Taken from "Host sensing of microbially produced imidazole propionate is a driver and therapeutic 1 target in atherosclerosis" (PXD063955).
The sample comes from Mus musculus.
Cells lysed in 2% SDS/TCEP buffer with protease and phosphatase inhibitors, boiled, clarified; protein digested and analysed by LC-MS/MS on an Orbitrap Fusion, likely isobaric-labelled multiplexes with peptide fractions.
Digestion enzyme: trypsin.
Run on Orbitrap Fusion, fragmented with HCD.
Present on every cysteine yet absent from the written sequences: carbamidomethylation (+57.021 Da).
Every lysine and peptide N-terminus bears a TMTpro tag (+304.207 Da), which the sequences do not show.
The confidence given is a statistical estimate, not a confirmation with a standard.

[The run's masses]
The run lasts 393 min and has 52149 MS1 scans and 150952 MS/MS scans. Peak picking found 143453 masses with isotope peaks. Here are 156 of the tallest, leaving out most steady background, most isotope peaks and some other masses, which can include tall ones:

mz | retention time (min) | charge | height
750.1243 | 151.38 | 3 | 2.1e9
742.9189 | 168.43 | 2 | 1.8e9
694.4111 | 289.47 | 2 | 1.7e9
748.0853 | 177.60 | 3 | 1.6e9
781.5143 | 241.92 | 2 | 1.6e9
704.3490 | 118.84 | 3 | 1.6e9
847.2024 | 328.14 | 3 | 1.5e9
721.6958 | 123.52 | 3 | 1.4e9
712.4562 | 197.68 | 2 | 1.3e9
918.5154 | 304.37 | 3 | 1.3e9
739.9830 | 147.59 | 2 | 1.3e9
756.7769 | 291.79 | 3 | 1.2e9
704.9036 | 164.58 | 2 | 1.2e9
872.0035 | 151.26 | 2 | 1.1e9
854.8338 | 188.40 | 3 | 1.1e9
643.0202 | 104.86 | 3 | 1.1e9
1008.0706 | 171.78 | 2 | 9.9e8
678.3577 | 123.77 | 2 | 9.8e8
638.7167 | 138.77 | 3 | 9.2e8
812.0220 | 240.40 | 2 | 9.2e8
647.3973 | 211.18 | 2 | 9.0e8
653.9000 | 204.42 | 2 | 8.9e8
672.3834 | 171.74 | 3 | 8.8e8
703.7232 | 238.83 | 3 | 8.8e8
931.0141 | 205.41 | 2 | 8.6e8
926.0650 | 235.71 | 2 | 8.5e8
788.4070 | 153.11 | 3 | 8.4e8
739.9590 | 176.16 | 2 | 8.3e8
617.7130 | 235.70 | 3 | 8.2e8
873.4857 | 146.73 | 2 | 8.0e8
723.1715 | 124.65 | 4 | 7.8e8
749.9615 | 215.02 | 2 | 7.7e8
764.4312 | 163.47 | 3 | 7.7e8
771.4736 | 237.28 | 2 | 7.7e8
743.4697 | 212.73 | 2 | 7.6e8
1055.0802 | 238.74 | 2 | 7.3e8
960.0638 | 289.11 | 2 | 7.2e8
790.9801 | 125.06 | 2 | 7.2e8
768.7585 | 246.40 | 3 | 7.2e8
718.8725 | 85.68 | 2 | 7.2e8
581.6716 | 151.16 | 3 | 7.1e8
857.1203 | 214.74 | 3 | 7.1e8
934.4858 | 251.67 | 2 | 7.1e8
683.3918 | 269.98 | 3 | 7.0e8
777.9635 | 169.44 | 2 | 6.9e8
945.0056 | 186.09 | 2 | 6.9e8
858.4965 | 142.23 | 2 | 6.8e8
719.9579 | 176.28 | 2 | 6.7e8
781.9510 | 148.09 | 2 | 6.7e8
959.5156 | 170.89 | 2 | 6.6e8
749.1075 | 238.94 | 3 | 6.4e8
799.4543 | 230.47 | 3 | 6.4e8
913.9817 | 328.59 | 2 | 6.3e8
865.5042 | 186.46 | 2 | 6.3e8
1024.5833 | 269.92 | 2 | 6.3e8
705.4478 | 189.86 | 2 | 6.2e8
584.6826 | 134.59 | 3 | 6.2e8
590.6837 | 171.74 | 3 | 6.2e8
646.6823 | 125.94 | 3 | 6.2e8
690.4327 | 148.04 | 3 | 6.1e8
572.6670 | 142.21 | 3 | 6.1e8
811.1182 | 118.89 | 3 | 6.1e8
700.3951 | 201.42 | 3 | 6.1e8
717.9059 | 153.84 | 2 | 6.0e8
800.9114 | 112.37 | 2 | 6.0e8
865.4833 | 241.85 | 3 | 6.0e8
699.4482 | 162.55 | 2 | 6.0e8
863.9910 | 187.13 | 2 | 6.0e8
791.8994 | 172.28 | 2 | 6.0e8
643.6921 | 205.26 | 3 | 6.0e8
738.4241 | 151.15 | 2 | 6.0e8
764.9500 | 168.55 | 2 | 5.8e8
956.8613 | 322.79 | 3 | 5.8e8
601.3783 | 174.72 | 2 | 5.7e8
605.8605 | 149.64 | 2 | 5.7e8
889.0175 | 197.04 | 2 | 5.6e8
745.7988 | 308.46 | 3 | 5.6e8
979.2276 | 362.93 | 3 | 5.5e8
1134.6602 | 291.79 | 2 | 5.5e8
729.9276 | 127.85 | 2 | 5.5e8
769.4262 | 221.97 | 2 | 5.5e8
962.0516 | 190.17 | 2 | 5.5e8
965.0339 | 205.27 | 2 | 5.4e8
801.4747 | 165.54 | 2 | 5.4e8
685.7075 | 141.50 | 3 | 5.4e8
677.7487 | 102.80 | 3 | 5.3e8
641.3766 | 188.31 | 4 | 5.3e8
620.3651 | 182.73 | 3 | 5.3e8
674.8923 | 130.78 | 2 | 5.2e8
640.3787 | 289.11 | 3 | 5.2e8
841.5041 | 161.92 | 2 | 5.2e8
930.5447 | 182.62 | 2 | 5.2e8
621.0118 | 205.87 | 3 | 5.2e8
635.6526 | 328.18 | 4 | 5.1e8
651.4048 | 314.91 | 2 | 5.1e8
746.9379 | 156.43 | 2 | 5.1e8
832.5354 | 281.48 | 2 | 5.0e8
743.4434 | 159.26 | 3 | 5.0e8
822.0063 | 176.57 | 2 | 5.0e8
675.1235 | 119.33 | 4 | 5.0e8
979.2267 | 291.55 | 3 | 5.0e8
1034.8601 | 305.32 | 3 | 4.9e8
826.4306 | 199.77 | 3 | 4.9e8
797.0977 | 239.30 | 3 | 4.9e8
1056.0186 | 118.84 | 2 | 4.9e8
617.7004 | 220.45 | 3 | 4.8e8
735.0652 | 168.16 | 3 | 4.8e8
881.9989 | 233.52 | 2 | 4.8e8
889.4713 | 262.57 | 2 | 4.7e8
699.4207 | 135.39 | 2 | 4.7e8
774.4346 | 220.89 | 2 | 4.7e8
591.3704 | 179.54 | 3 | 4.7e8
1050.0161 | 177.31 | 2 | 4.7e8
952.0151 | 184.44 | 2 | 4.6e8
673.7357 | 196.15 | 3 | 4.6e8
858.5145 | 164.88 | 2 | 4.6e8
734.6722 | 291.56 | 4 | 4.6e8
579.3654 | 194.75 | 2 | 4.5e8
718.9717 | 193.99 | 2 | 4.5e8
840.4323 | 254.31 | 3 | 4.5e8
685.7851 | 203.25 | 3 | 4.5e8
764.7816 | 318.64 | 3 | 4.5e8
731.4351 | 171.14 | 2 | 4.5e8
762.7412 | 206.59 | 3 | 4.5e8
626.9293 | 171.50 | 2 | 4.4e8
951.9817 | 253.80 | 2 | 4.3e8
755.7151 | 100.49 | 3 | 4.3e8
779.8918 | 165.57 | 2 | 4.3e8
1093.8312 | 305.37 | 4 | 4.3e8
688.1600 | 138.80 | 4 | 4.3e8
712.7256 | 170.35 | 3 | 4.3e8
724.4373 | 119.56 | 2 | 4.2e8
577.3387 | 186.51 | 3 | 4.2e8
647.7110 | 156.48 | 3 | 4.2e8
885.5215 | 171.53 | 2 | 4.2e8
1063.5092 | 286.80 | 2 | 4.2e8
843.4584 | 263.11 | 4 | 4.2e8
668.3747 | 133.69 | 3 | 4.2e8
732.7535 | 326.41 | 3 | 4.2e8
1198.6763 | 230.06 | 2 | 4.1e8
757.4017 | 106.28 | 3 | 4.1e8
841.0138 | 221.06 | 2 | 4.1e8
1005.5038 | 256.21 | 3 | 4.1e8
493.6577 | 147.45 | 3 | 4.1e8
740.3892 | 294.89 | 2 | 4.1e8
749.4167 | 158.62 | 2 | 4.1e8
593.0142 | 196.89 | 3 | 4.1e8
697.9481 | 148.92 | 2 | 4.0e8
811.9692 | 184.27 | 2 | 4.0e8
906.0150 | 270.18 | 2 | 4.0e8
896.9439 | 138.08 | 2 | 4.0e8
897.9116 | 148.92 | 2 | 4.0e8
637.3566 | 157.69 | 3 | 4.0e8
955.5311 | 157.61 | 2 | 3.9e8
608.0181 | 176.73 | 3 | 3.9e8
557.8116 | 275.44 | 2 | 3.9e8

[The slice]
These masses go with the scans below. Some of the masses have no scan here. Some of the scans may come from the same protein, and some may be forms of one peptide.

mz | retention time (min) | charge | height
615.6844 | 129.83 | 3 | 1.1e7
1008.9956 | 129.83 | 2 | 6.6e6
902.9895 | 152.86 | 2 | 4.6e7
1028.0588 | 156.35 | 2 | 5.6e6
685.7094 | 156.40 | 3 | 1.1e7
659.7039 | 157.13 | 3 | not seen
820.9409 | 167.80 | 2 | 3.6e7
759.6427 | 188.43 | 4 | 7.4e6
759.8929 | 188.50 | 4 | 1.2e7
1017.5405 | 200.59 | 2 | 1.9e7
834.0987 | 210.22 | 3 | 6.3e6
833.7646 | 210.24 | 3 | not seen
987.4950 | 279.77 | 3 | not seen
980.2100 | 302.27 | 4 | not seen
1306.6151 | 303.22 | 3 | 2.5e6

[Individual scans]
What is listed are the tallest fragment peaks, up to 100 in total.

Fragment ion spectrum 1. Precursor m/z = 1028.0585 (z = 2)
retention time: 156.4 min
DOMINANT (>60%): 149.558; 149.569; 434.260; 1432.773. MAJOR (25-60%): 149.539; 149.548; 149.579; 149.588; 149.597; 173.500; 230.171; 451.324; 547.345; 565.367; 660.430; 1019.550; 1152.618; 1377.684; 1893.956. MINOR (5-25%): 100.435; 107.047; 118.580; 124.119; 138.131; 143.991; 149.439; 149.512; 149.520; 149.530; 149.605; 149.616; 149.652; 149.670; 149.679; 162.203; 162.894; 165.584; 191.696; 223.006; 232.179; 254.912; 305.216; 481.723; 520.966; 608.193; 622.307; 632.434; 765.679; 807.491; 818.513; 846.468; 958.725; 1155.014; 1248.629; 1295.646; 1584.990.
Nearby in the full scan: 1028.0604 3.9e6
ID: ELLNESEEEINK
Confidence: confident, 99%
From: Kinetochore protein NDC80 homolog (Ndc80, Q9D0F1)
Annotated peaks: 305.216 = tag ion, 434.260 = b1, 451.324 = y1, 547.345 = b2, 565.367 = y2, 632.434 = a3, 660.430 = b3, 807.491 = y4, 1019.550 = parent-NH3 2+, 1152.618 = y7, 1248.629 = b8, 1377.684 = b9

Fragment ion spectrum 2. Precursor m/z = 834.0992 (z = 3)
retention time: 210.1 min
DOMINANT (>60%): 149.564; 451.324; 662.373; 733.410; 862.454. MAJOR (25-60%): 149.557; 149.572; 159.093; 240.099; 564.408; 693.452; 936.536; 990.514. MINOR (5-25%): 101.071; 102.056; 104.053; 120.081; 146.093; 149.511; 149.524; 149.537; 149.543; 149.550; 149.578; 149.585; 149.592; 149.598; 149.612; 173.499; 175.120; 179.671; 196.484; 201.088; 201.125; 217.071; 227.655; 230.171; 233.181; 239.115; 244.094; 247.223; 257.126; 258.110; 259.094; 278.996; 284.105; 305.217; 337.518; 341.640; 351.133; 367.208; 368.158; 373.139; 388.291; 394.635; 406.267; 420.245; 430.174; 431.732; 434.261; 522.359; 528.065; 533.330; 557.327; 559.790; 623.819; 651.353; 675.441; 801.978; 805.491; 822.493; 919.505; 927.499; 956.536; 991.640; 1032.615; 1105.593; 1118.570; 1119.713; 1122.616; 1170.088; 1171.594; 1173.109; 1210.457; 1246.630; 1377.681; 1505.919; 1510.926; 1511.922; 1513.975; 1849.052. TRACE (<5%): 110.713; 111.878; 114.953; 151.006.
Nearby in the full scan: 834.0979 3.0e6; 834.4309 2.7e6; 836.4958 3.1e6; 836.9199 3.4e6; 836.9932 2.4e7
ID: DLEAEQQQMWNEELK as its M+1 isotope
Confidence: confident, 99%
From: Kinetochore protein NDC80 homolog (Ndc80, Q9D0F1)
Annotated peaks: 101.071 = immonium Q, 102.056 = immonium E, 104.053 = immonium M, 159.093 = immonium W, 201.088 = int(EA), 240.099 = int(EQ-H2O), 244.094 = int(NE), 257.126 = int(QQ), 258.110 = int(EQ), 259.094 = int(EE), 305.217 = tag ion, 373.139 = int(NEE), 420.245 = b1, 430.174 = int(WNE), 451.324 = y1, 533.330 = b2, 564.408 = y2, 662.373 = b3, 675.441 = y3-H2O, 693.452 = y3, 733.410 = b4, 822.493 = y4, 862.454 = b5, 919.505 = y5-NH3, 936.536 = y5, 990.514 = b6, 1105.593 = y6-NH3, 1118.570 = b7, 1122.616 = y6, 1246.630 = b8, 1377.681 = b9

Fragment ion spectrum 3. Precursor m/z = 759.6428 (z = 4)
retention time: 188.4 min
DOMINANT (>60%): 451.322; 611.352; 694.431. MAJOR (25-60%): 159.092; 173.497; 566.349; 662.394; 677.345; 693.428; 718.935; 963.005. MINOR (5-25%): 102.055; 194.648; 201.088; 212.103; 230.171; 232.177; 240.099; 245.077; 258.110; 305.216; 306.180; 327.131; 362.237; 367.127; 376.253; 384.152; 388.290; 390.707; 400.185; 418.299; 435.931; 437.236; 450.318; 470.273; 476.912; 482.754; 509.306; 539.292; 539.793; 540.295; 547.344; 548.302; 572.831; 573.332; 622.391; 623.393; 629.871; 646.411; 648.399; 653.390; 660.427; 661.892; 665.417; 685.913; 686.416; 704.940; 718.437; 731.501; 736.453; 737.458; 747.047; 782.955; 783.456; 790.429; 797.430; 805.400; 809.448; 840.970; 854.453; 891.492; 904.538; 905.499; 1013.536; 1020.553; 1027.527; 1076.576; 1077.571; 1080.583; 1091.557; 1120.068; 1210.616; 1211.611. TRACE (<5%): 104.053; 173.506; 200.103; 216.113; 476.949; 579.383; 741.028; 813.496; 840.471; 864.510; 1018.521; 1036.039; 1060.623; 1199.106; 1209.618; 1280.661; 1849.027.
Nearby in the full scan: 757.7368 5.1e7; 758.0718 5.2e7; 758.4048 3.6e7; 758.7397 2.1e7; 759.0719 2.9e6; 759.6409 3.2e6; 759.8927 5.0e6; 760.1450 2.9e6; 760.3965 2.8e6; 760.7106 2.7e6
ID: AGDELTKIEDEDEQGWCK
Confidence: confident, 99%
From: Protein kinase C and casein kinase substrate in neurons protein 2 (Pacsin2, Q9WVE8)
Annotated peaks: 102.055 = immonium E, 159.092 = immonium W, 240.099 = int(EQ-H2O), 245.077 = int(DE), 258.110 = int(EQ), 305.216 = tag ion, 306.180 = y2 2+, 376.253 = b1, 390.707 = y3-NH3 2+, 451.322 = y1, 548.302 = b3, 611.352 = y2, 653.390 = b7-H2O 2+, 662.394 = b7 2+, 677.345 = b4, 718.935 = b8 2+, 783.456 = b9 2+, 790.429 = b5, 797.430 = y3, 840.970 = b10 2+, 854.453 = y4, 905.499 = b11 2+, 963.005 = b12 2+, 1018.521 = b13-H2O 2+, 1027.527 = b13 2+, 1091.557 = b14 2+, 1120.068 = b15 2+

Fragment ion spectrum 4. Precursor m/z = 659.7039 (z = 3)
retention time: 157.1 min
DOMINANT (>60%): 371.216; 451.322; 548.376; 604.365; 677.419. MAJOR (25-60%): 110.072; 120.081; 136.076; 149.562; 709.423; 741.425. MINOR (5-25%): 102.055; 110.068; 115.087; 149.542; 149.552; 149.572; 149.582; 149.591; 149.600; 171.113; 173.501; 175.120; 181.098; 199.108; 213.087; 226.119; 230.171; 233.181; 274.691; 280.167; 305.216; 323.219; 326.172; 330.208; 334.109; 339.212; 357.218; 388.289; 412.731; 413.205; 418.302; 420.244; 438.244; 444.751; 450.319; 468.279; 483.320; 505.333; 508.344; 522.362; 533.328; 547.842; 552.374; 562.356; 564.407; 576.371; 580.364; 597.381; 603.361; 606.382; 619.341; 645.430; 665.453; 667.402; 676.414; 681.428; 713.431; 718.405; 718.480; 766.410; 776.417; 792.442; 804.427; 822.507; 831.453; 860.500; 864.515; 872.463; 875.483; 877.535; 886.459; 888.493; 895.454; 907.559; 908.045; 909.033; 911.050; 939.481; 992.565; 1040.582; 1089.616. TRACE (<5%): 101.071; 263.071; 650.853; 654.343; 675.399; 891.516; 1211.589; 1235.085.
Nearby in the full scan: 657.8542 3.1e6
ID: DLAHFPTVDPEK
Confidence: confident, 99%
From: Protein O-glucosyltransferase 2 (Poglut2, Q9JHP7)
Annotated peaks: 102.055 = immonium E, 110.072 = immonium H, 120.081 = immonium F, 171.113 = int(PT-CO), 181.098 = int(PT-H2O), 199.108 = int(PT), 213.087 = int(DP), 305.216 = tag ion, 330.208 = y3-H2O 2+, 339.212 = y3 2+, 371.216 = b4 2+, 413.205 = int(PTVD), 420.244 = b1, 444.751 = b5 2+, 451.322 = y1, 505.333 = a2, 533.328 = b2, 562.356 = y2-H2O, 576.371 = a3, 580.364 = y2, 604.365 = b3, 650.853 = b9 2+, 677.419 = y3, 713.431 = a4, 741.425 = b4, 792.442 = y4, 860.500 = a5, 888.493 = b5, 891.516 = y5, 992.565 = y6, 1089.616 = y7

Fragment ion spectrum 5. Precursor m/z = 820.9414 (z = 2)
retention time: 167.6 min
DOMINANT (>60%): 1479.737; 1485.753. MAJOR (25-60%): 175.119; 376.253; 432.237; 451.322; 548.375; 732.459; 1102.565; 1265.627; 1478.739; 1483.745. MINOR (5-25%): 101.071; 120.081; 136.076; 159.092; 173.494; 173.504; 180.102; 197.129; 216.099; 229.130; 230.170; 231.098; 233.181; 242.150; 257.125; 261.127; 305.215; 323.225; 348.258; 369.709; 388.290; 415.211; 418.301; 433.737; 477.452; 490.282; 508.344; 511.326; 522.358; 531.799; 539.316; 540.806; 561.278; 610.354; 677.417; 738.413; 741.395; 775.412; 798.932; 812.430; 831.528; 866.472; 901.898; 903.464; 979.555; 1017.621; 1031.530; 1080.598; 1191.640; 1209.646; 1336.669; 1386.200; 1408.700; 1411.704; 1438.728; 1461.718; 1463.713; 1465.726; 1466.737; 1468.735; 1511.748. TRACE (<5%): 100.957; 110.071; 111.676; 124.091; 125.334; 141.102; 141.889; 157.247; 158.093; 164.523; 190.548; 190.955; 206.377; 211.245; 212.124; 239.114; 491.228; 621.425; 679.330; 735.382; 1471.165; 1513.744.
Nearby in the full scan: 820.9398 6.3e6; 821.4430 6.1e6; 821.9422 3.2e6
ID: AYAQQLTEWAR
Confidence: confident, 99%
From: Protein kinase C and casein kinase substrate in neurons protein 2 (Pacsin2, Q9WVE8)
Annotated peaks: 101.071 = immonium Q, 136.076 = immonium Y, 158.093 = y1-NH3, 159.092 = immonium W, 175.119 = y1, 229.130 = y2-NH3, 305.215 = tag ion, 348.258 = a1, 376.253 = b1, 415.211 = y3-NH3, 432.237 = y3, 491.228 = int(YAQQ), 511.326 = a2, 539.316 = b2, 561.278 = y4, 610.354 = b3, 738.413 = b4, 775.412 = y6, 812.430 = parent-NH3 2+, 866.472 = b5, 903.464 = y7, 979.555 = b6, 1031.530 = y8, 1080.598 = b7, 1102.565 = y9, 1191.640 = b8-H2O, 1209.646 = b8, 1265.627 = y10

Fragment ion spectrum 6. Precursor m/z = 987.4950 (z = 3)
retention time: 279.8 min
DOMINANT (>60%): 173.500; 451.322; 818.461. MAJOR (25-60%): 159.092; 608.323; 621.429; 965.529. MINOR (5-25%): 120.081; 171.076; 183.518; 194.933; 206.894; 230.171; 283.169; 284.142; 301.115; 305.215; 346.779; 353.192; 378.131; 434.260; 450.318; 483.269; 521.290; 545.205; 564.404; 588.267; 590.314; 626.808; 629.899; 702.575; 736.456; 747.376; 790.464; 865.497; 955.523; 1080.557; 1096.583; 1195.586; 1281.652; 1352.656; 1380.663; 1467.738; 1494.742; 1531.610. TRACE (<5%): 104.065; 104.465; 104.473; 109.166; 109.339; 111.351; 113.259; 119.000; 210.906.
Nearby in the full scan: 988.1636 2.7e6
ID: ESSPLFDDGQLWGEETEDGIK
Confidence: confident, 99%
From: Kinetochore protein NDC80 homolog (Ndc80, Q9D0F1)
Annotated peaks: 120.081 = immonium F, 159.092 = immonium W, 301.115 = int(DGQ), 305.215 = tag ion, 378.131 = int(FDD), 434.260 = b1, 451.322 = y1, 521.290 = b2, 564.404 = y2, 588.267 = int(PLFDD), 590.314 = b3-H2O, 608.323 = b3, 621.429 = y3, 736.456 = y4, 790.464 = a5, 818.461 = b5, 865.497 = y5, 965.529 = b6, 1080.557 = b7, 1195.586 = b8, 1281.652 = y9, 1380.663 = b10, 1467.738 = y10

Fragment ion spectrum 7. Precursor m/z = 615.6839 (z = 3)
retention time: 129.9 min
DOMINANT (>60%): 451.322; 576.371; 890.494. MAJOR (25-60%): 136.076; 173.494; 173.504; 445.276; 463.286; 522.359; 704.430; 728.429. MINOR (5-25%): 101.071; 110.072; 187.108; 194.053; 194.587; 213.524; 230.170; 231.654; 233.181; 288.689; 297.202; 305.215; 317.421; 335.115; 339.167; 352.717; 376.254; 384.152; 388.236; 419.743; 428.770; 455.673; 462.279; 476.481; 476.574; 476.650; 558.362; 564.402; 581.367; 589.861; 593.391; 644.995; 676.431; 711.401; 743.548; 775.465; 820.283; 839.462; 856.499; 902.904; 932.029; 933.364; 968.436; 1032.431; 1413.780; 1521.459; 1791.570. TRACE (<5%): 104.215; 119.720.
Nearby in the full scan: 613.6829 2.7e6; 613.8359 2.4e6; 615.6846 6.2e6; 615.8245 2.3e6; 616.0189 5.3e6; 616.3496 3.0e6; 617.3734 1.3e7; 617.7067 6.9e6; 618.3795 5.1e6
ID: ASLQADVQNYK
Confidence: confident, 99%
From: Kinetochore protein NDC80 homolog (Ndc80, Q9D0F1)
Annotated peaks: 101.071 = immonium Q, 136.076 = immonium Y, 305.215 = tag ion, 376.254 = b1, 445.276 = b2-H2O, 451.322 = y1, 463.286 = b2, 558.362 = b3-H2O, 576.371 = b3, 676.431 = a4, 704.430 = b4, 711.401 = y3-NH3, 728.429 = y3, 775.465 = b5, 839.462 = y4-NH3, 890.494 = b6

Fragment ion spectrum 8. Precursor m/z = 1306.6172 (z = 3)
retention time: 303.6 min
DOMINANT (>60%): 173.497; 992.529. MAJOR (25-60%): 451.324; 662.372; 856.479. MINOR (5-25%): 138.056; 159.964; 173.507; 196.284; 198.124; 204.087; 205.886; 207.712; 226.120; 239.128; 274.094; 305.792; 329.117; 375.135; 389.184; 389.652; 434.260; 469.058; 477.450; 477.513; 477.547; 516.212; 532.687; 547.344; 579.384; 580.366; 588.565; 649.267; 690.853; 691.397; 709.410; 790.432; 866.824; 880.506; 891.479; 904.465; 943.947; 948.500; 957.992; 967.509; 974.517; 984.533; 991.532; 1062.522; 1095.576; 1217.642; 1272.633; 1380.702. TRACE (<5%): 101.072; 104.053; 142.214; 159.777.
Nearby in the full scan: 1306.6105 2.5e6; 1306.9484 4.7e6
ID: ELDQTTPQYMENMEQVFEQCQQFEEK
Confidence: confident, 99%
From: Protein kinase C and casein kinase substrate in neurons protein 2 (Pacsin2, Q9WVE8)
Annotated peaks: 101.072 = immonium Q, 104.053 = immonium M, 198.124 = int(PQ-CO), 226.120 = int(PQ), 375.135 = int(MEN), 389.184 = int(PQY), 434.260 = b1, 451.324 = y1, 547.344 = b2, 580.366 = y2, 649.267 = int(PQYME), 662.372 = b3, 691.397 = y3-H2O, 709.410 = y3, 790.432 = b4, 856.479 = y4, 891.479 = b5, 943.947 = y12-NH3 2+, 967.509 = y5-NH3, 974.517 = b6-H2O, 984.533 = y5, 992.529 = b6, 1095.576 = y6-NH3, 1217.642 = b8, 1272.633 = y7, 1380.702 = b9

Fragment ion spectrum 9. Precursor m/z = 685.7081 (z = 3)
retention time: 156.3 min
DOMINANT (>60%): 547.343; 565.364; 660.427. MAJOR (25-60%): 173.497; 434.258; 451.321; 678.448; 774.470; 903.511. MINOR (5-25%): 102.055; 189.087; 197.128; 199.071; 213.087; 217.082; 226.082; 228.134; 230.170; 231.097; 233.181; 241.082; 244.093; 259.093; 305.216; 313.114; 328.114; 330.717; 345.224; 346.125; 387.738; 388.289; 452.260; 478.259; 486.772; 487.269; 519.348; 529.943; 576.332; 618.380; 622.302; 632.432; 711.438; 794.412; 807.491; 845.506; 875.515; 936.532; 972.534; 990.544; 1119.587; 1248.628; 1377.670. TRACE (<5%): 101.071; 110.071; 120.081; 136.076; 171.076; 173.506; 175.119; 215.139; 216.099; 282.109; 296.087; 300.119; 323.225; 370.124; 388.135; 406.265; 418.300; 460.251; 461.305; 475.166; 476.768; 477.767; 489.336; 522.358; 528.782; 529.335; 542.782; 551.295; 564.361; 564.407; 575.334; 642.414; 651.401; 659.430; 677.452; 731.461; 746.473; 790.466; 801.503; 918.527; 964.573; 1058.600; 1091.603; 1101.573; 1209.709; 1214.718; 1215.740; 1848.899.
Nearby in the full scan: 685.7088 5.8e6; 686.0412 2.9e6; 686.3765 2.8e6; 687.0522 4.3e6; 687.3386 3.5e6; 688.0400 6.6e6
Same neutral mass as scan 1, in a different charge state and at about the same time. The peaks in common include that scan's b1, b2, b3, b8, b9, y1, y2 and y4.
ID: ELLNESEEEINK
Confidence: confident, 99%
From: Kinetochore protein NDC80 homolog (Ndc80, Q9D0F1)
Annotated peaks: 102.055 = immonium E, 189.087 = int(ES-CO), 199.071 = int(ES-H2O), 216.099 = int(NE-CO), 217.082 = int(ES), 226.082 = int(NE-H2O), 228.134 = int(LN), 231.097 = int(EE-CO), 241.082 = int(EE-H2O), 244.093 = int(NE), 259.093 = int(EE), 305.216 = tag ion, 328.114 = int(ESE-H2O), 346.125 = int(ESE), 370.124 = int(EEE-H2O), 388.135 = int(EEE), 406.265 = a1, 434.258 = b1, 451.321 = y1, 475.166 = int(ESEE), 519.348 = a2, 529.335 = b2-H2O, 547.343 = b2, 565.364 = y2, 632.432 = a3, 642.414 = b3-H2O, 660.427 = b3, 678.448 = y3, 746.473 = a4, 774.470 = b4, 790.466 = y4-NH3, 807.491 = y4, 875.515 = a5, 903.511 = b5, 918.527 = y5-H2O, 936.532 = y5, 972.534 = b6-H2O, 990.544 = b6, 1101.573 = b7-H2O, 1119.587 = b7, 1248.628 = b8, 1377.670 = b9
Further peaks fit a co-eluting peptide: AIEINPDSAQPYK, charge 3, m/z 685.39; its peaks: 489.336 = b2, 618.380 = b3, 711.438 = y3, 731.461 = b4, 845.506 = b5

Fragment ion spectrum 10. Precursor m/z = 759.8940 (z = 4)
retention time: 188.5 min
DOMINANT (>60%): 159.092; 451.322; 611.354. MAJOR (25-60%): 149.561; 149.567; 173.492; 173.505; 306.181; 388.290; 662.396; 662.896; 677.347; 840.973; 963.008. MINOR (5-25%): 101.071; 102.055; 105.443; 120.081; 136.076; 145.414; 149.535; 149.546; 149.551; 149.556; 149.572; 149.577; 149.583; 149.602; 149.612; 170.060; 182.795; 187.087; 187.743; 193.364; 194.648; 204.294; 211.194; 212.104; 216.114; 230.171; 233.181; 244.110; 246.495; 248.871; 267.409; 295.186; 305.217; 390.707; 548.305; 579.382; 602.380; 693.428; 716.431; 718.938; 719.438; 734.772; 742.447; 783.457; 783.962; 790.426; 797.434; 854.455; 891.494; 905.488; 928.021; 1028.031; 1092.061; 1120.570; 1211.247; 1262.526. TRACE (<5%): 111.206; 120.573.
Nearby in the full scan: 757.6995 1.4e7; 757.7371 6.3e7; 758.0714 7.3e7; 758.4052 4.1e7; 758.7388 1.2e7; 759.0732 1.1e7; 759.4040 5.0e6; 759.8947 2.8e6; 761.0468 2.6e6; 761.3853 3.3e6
ID: AGDELTKIEDEDEQGWCK as its M+1 isotope
Confidence: confident, 98%
From: Protein kinase C and casein kinase substrate in neurons protein 2 (Pacsin2, Q9WVE8)
Annotated peaks: 101.071 = immonium Q, 102.055 = immonium E, 159.092 = immonium W, 216.114 = int(GW-CO), 244.110 = int(GW), 305.217 = tag ion, 306.181 = y2 2+, 390.707 = y3-NH3 2+, 451.322 = y1, 548.305 = b3, 611.354 = y2, 662.396 = b7 2+, 662.896 = b7 2+ isotope, 677.347 = b4, 718.938 = b8 2+, 719.438 = b8 2+ isotope, 783.457 = b9 2+, 783.962 = b9 2+ isotope, 790.426 = b5, 797.434 = y3, 840.973 = b10 2+, 854.455 = y4, 905.488 = b11 2+, 963.008 = b12 2+

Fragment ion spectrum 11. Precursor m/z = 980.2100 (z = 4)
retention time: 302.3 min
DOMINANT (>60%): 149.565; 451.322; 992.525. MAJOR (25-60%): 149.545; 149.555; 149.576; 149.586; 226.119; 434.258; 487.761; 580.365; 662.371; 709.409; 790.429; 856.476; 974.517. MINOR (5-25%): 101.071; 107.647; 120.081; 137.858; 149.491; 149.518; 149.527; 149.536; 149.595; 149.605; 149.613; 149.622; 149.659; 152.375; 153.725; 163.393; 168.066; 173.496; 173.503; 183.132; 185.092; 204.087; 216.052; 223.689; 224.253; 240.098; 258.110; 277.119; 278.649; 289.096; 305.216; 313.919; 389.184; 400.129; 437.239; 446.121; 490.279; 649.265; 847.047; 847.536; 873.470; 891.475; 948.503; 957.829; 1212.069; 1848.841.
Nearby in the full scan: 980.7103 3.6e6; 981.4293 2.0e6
Same neutral mass as scan 8, at another charge. Shared peaks include scan 8's b3, b4, b5, b6, y1, y2, y3 and y4.
ID: ELDQTTPQYMENMEQVFEQCQQFEEK
Confidence: probable, 90%
From: Protein kinase C and casein kinase substrate in neurons protein 2 (Pacsin2, Q9WVE8)
Annotated peaks: 101.071 = immonium Q, 120.081 = immonium F, 305.216 = tag ion, 389.184 = int(PQY), 434.258 = b1, 451.322 = y1, 580.365 = y2, 649.265 = int(PQYME), 662.371 = b3, 709.409 = y3, 790.429 = b4, 856.476 = y4, 873.470 = b5-H2O, 891.475 = b5, 974.517 = b6-H2O, 992.525 = b6

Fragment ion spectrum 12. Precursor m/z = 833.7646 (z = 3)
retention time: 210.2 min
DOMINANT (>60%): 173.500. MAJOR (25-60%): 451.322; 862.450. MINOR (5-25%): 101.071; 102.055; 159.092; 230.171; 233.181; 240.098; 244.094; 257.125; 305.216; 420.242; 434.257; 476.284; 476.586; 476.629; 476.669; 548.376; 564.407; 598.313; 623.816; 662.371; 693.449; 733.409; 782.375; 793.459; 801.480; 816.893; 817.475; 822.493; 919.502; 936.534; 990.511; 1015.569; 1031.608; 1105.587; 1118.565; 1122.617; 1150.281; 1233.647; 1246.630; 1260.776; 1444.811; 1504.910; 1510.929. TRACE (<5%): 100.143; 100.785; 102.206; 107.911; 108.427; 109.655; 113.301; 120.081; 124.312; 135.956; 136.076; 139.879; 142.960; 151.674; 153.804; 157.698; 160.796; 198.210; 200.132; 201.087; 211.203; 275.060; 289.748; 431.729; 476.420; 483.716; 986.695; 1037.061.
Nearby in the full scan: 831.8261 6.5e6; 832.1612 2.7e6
ID: DLEAEQQQMWNEELK
Confidence: confident, 99%
From: Kinetochore protein NDC80 homolog (Ndc80, Q9D0F1)
Annotated peaks: 101.071 = immonium Q, 102.055 = immonium E, 159.092 = immonium W, 305.216 = tag ion, 420.242 = b1, 451.322 = y1, 564.407 = y2, 662.371 = b3, 693.449 = y3, 733.409 = b4, 822.493 = y4, 862.450 = b5, 919.502 = y5-NH3, 936.534 = y5, 990.511 = b6, 1105.587 = y6-NH3, 1118.565 = b7, 1122.617 = y6, 1246.630 = b8

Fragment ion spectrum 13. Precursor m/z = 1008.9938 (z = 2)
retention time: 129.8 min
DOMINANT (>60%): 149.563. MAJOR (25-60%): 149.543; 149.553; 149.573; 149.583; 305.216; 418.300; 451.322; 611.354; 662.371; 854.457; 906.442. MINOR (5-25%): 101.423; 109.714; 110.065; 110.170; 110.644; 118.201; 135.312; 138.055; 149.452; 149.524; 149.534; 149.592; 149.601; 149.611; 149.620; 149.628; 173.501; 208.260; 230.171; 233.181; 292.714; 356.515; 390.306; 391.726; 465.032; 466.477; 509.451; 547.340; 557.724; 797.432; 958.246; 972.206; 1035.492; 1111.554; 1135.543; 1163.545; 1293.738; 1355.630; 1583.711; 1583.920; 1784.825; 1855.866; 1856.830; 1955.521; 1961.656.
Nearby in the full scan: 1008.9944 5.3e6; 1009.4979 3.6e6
Relative to scan 3, the neutral mass is about 1018.57 Da lighter. Shared peaks include that scan's y1, y2, y3 and y4.
ID: IEDEDEQGWCK
Confidence: confident, 99%
From: Protein kinase C and casein kinase substrate in neurons protein 2 (Pacsin2, Q9WVE8)
Annotated peaks: 305.216 = tag ion, 390.306 = a1, 418.300 = b1, 451.322 = y1, 547.340 = b2, 611.354 = y2, 662.371 = b3, 797.432 = y3, 854.457 = y4, 906.442 = b5, 1035.492 = b6, 1111.554 = y6, 1135.543 = a7, 1163.545 = b7, 1355.630 = y8

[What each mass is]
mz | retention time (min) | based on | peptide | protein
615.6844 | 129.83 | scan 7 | ASLQADVQNYK | Ndc80
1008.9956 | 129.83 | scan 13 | IEDEDEQGWCK | Pacsin2
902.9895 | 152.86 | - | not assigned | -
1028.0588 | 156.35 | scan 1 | ELLNESEEEINK | Ndc80
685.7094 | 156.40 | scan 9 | ELLNESEEEINK | Ndc80
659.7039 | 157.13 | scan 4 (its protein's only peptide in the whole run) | DLAHFPTVDPEK | Poglut2 (rests on one peptide)
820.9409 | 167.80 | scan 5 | AYAQQLTEWAR | Pacsin2
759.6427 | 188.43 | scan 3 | AGDELTKIEDEDEQGWCK | Pacsin2
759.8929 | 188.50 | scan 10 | AGDELTKIEDEDEQGWCK as its M+1 isotope | Pacsin2
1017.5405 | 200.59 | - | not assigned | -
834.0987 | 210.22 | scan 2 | DLEAEQQQMWNEELK as its M+1 isotope | Ndc80
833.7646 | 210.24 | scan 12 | DLEAEQQQMWNEELK | Ndc80
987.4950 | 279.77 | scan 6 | ESSPLFDDGQLWGEETEDGIK | Ndc80
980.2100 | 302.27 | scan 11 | ELDQTTPQYMENMEQVFEQCQQFEEK | Pacsin2
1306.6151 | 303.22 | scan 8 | ELDQTTPQYMENMEQVFEQCQQFEEK | Pacsin2

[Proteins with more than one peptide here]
- Scans 1, 2, 6, 7, 9 and 12: 4 peptides of Kinetochore protein NDC80 homolog (Ndc80, Q9D0F1). These scans cover residues 200-220, 301-311, 386-400 and 463-474 of its 642 residues.
- Scans 3, 5, 8, 10, 11 and 13: 4 peptides of Protein kinase C and casein kinase substrate in neurons protein 2 (Pacsin2, Q9WVE8). These scans cover residues 54-64, 214-239 and 449-466 of its 486 residues.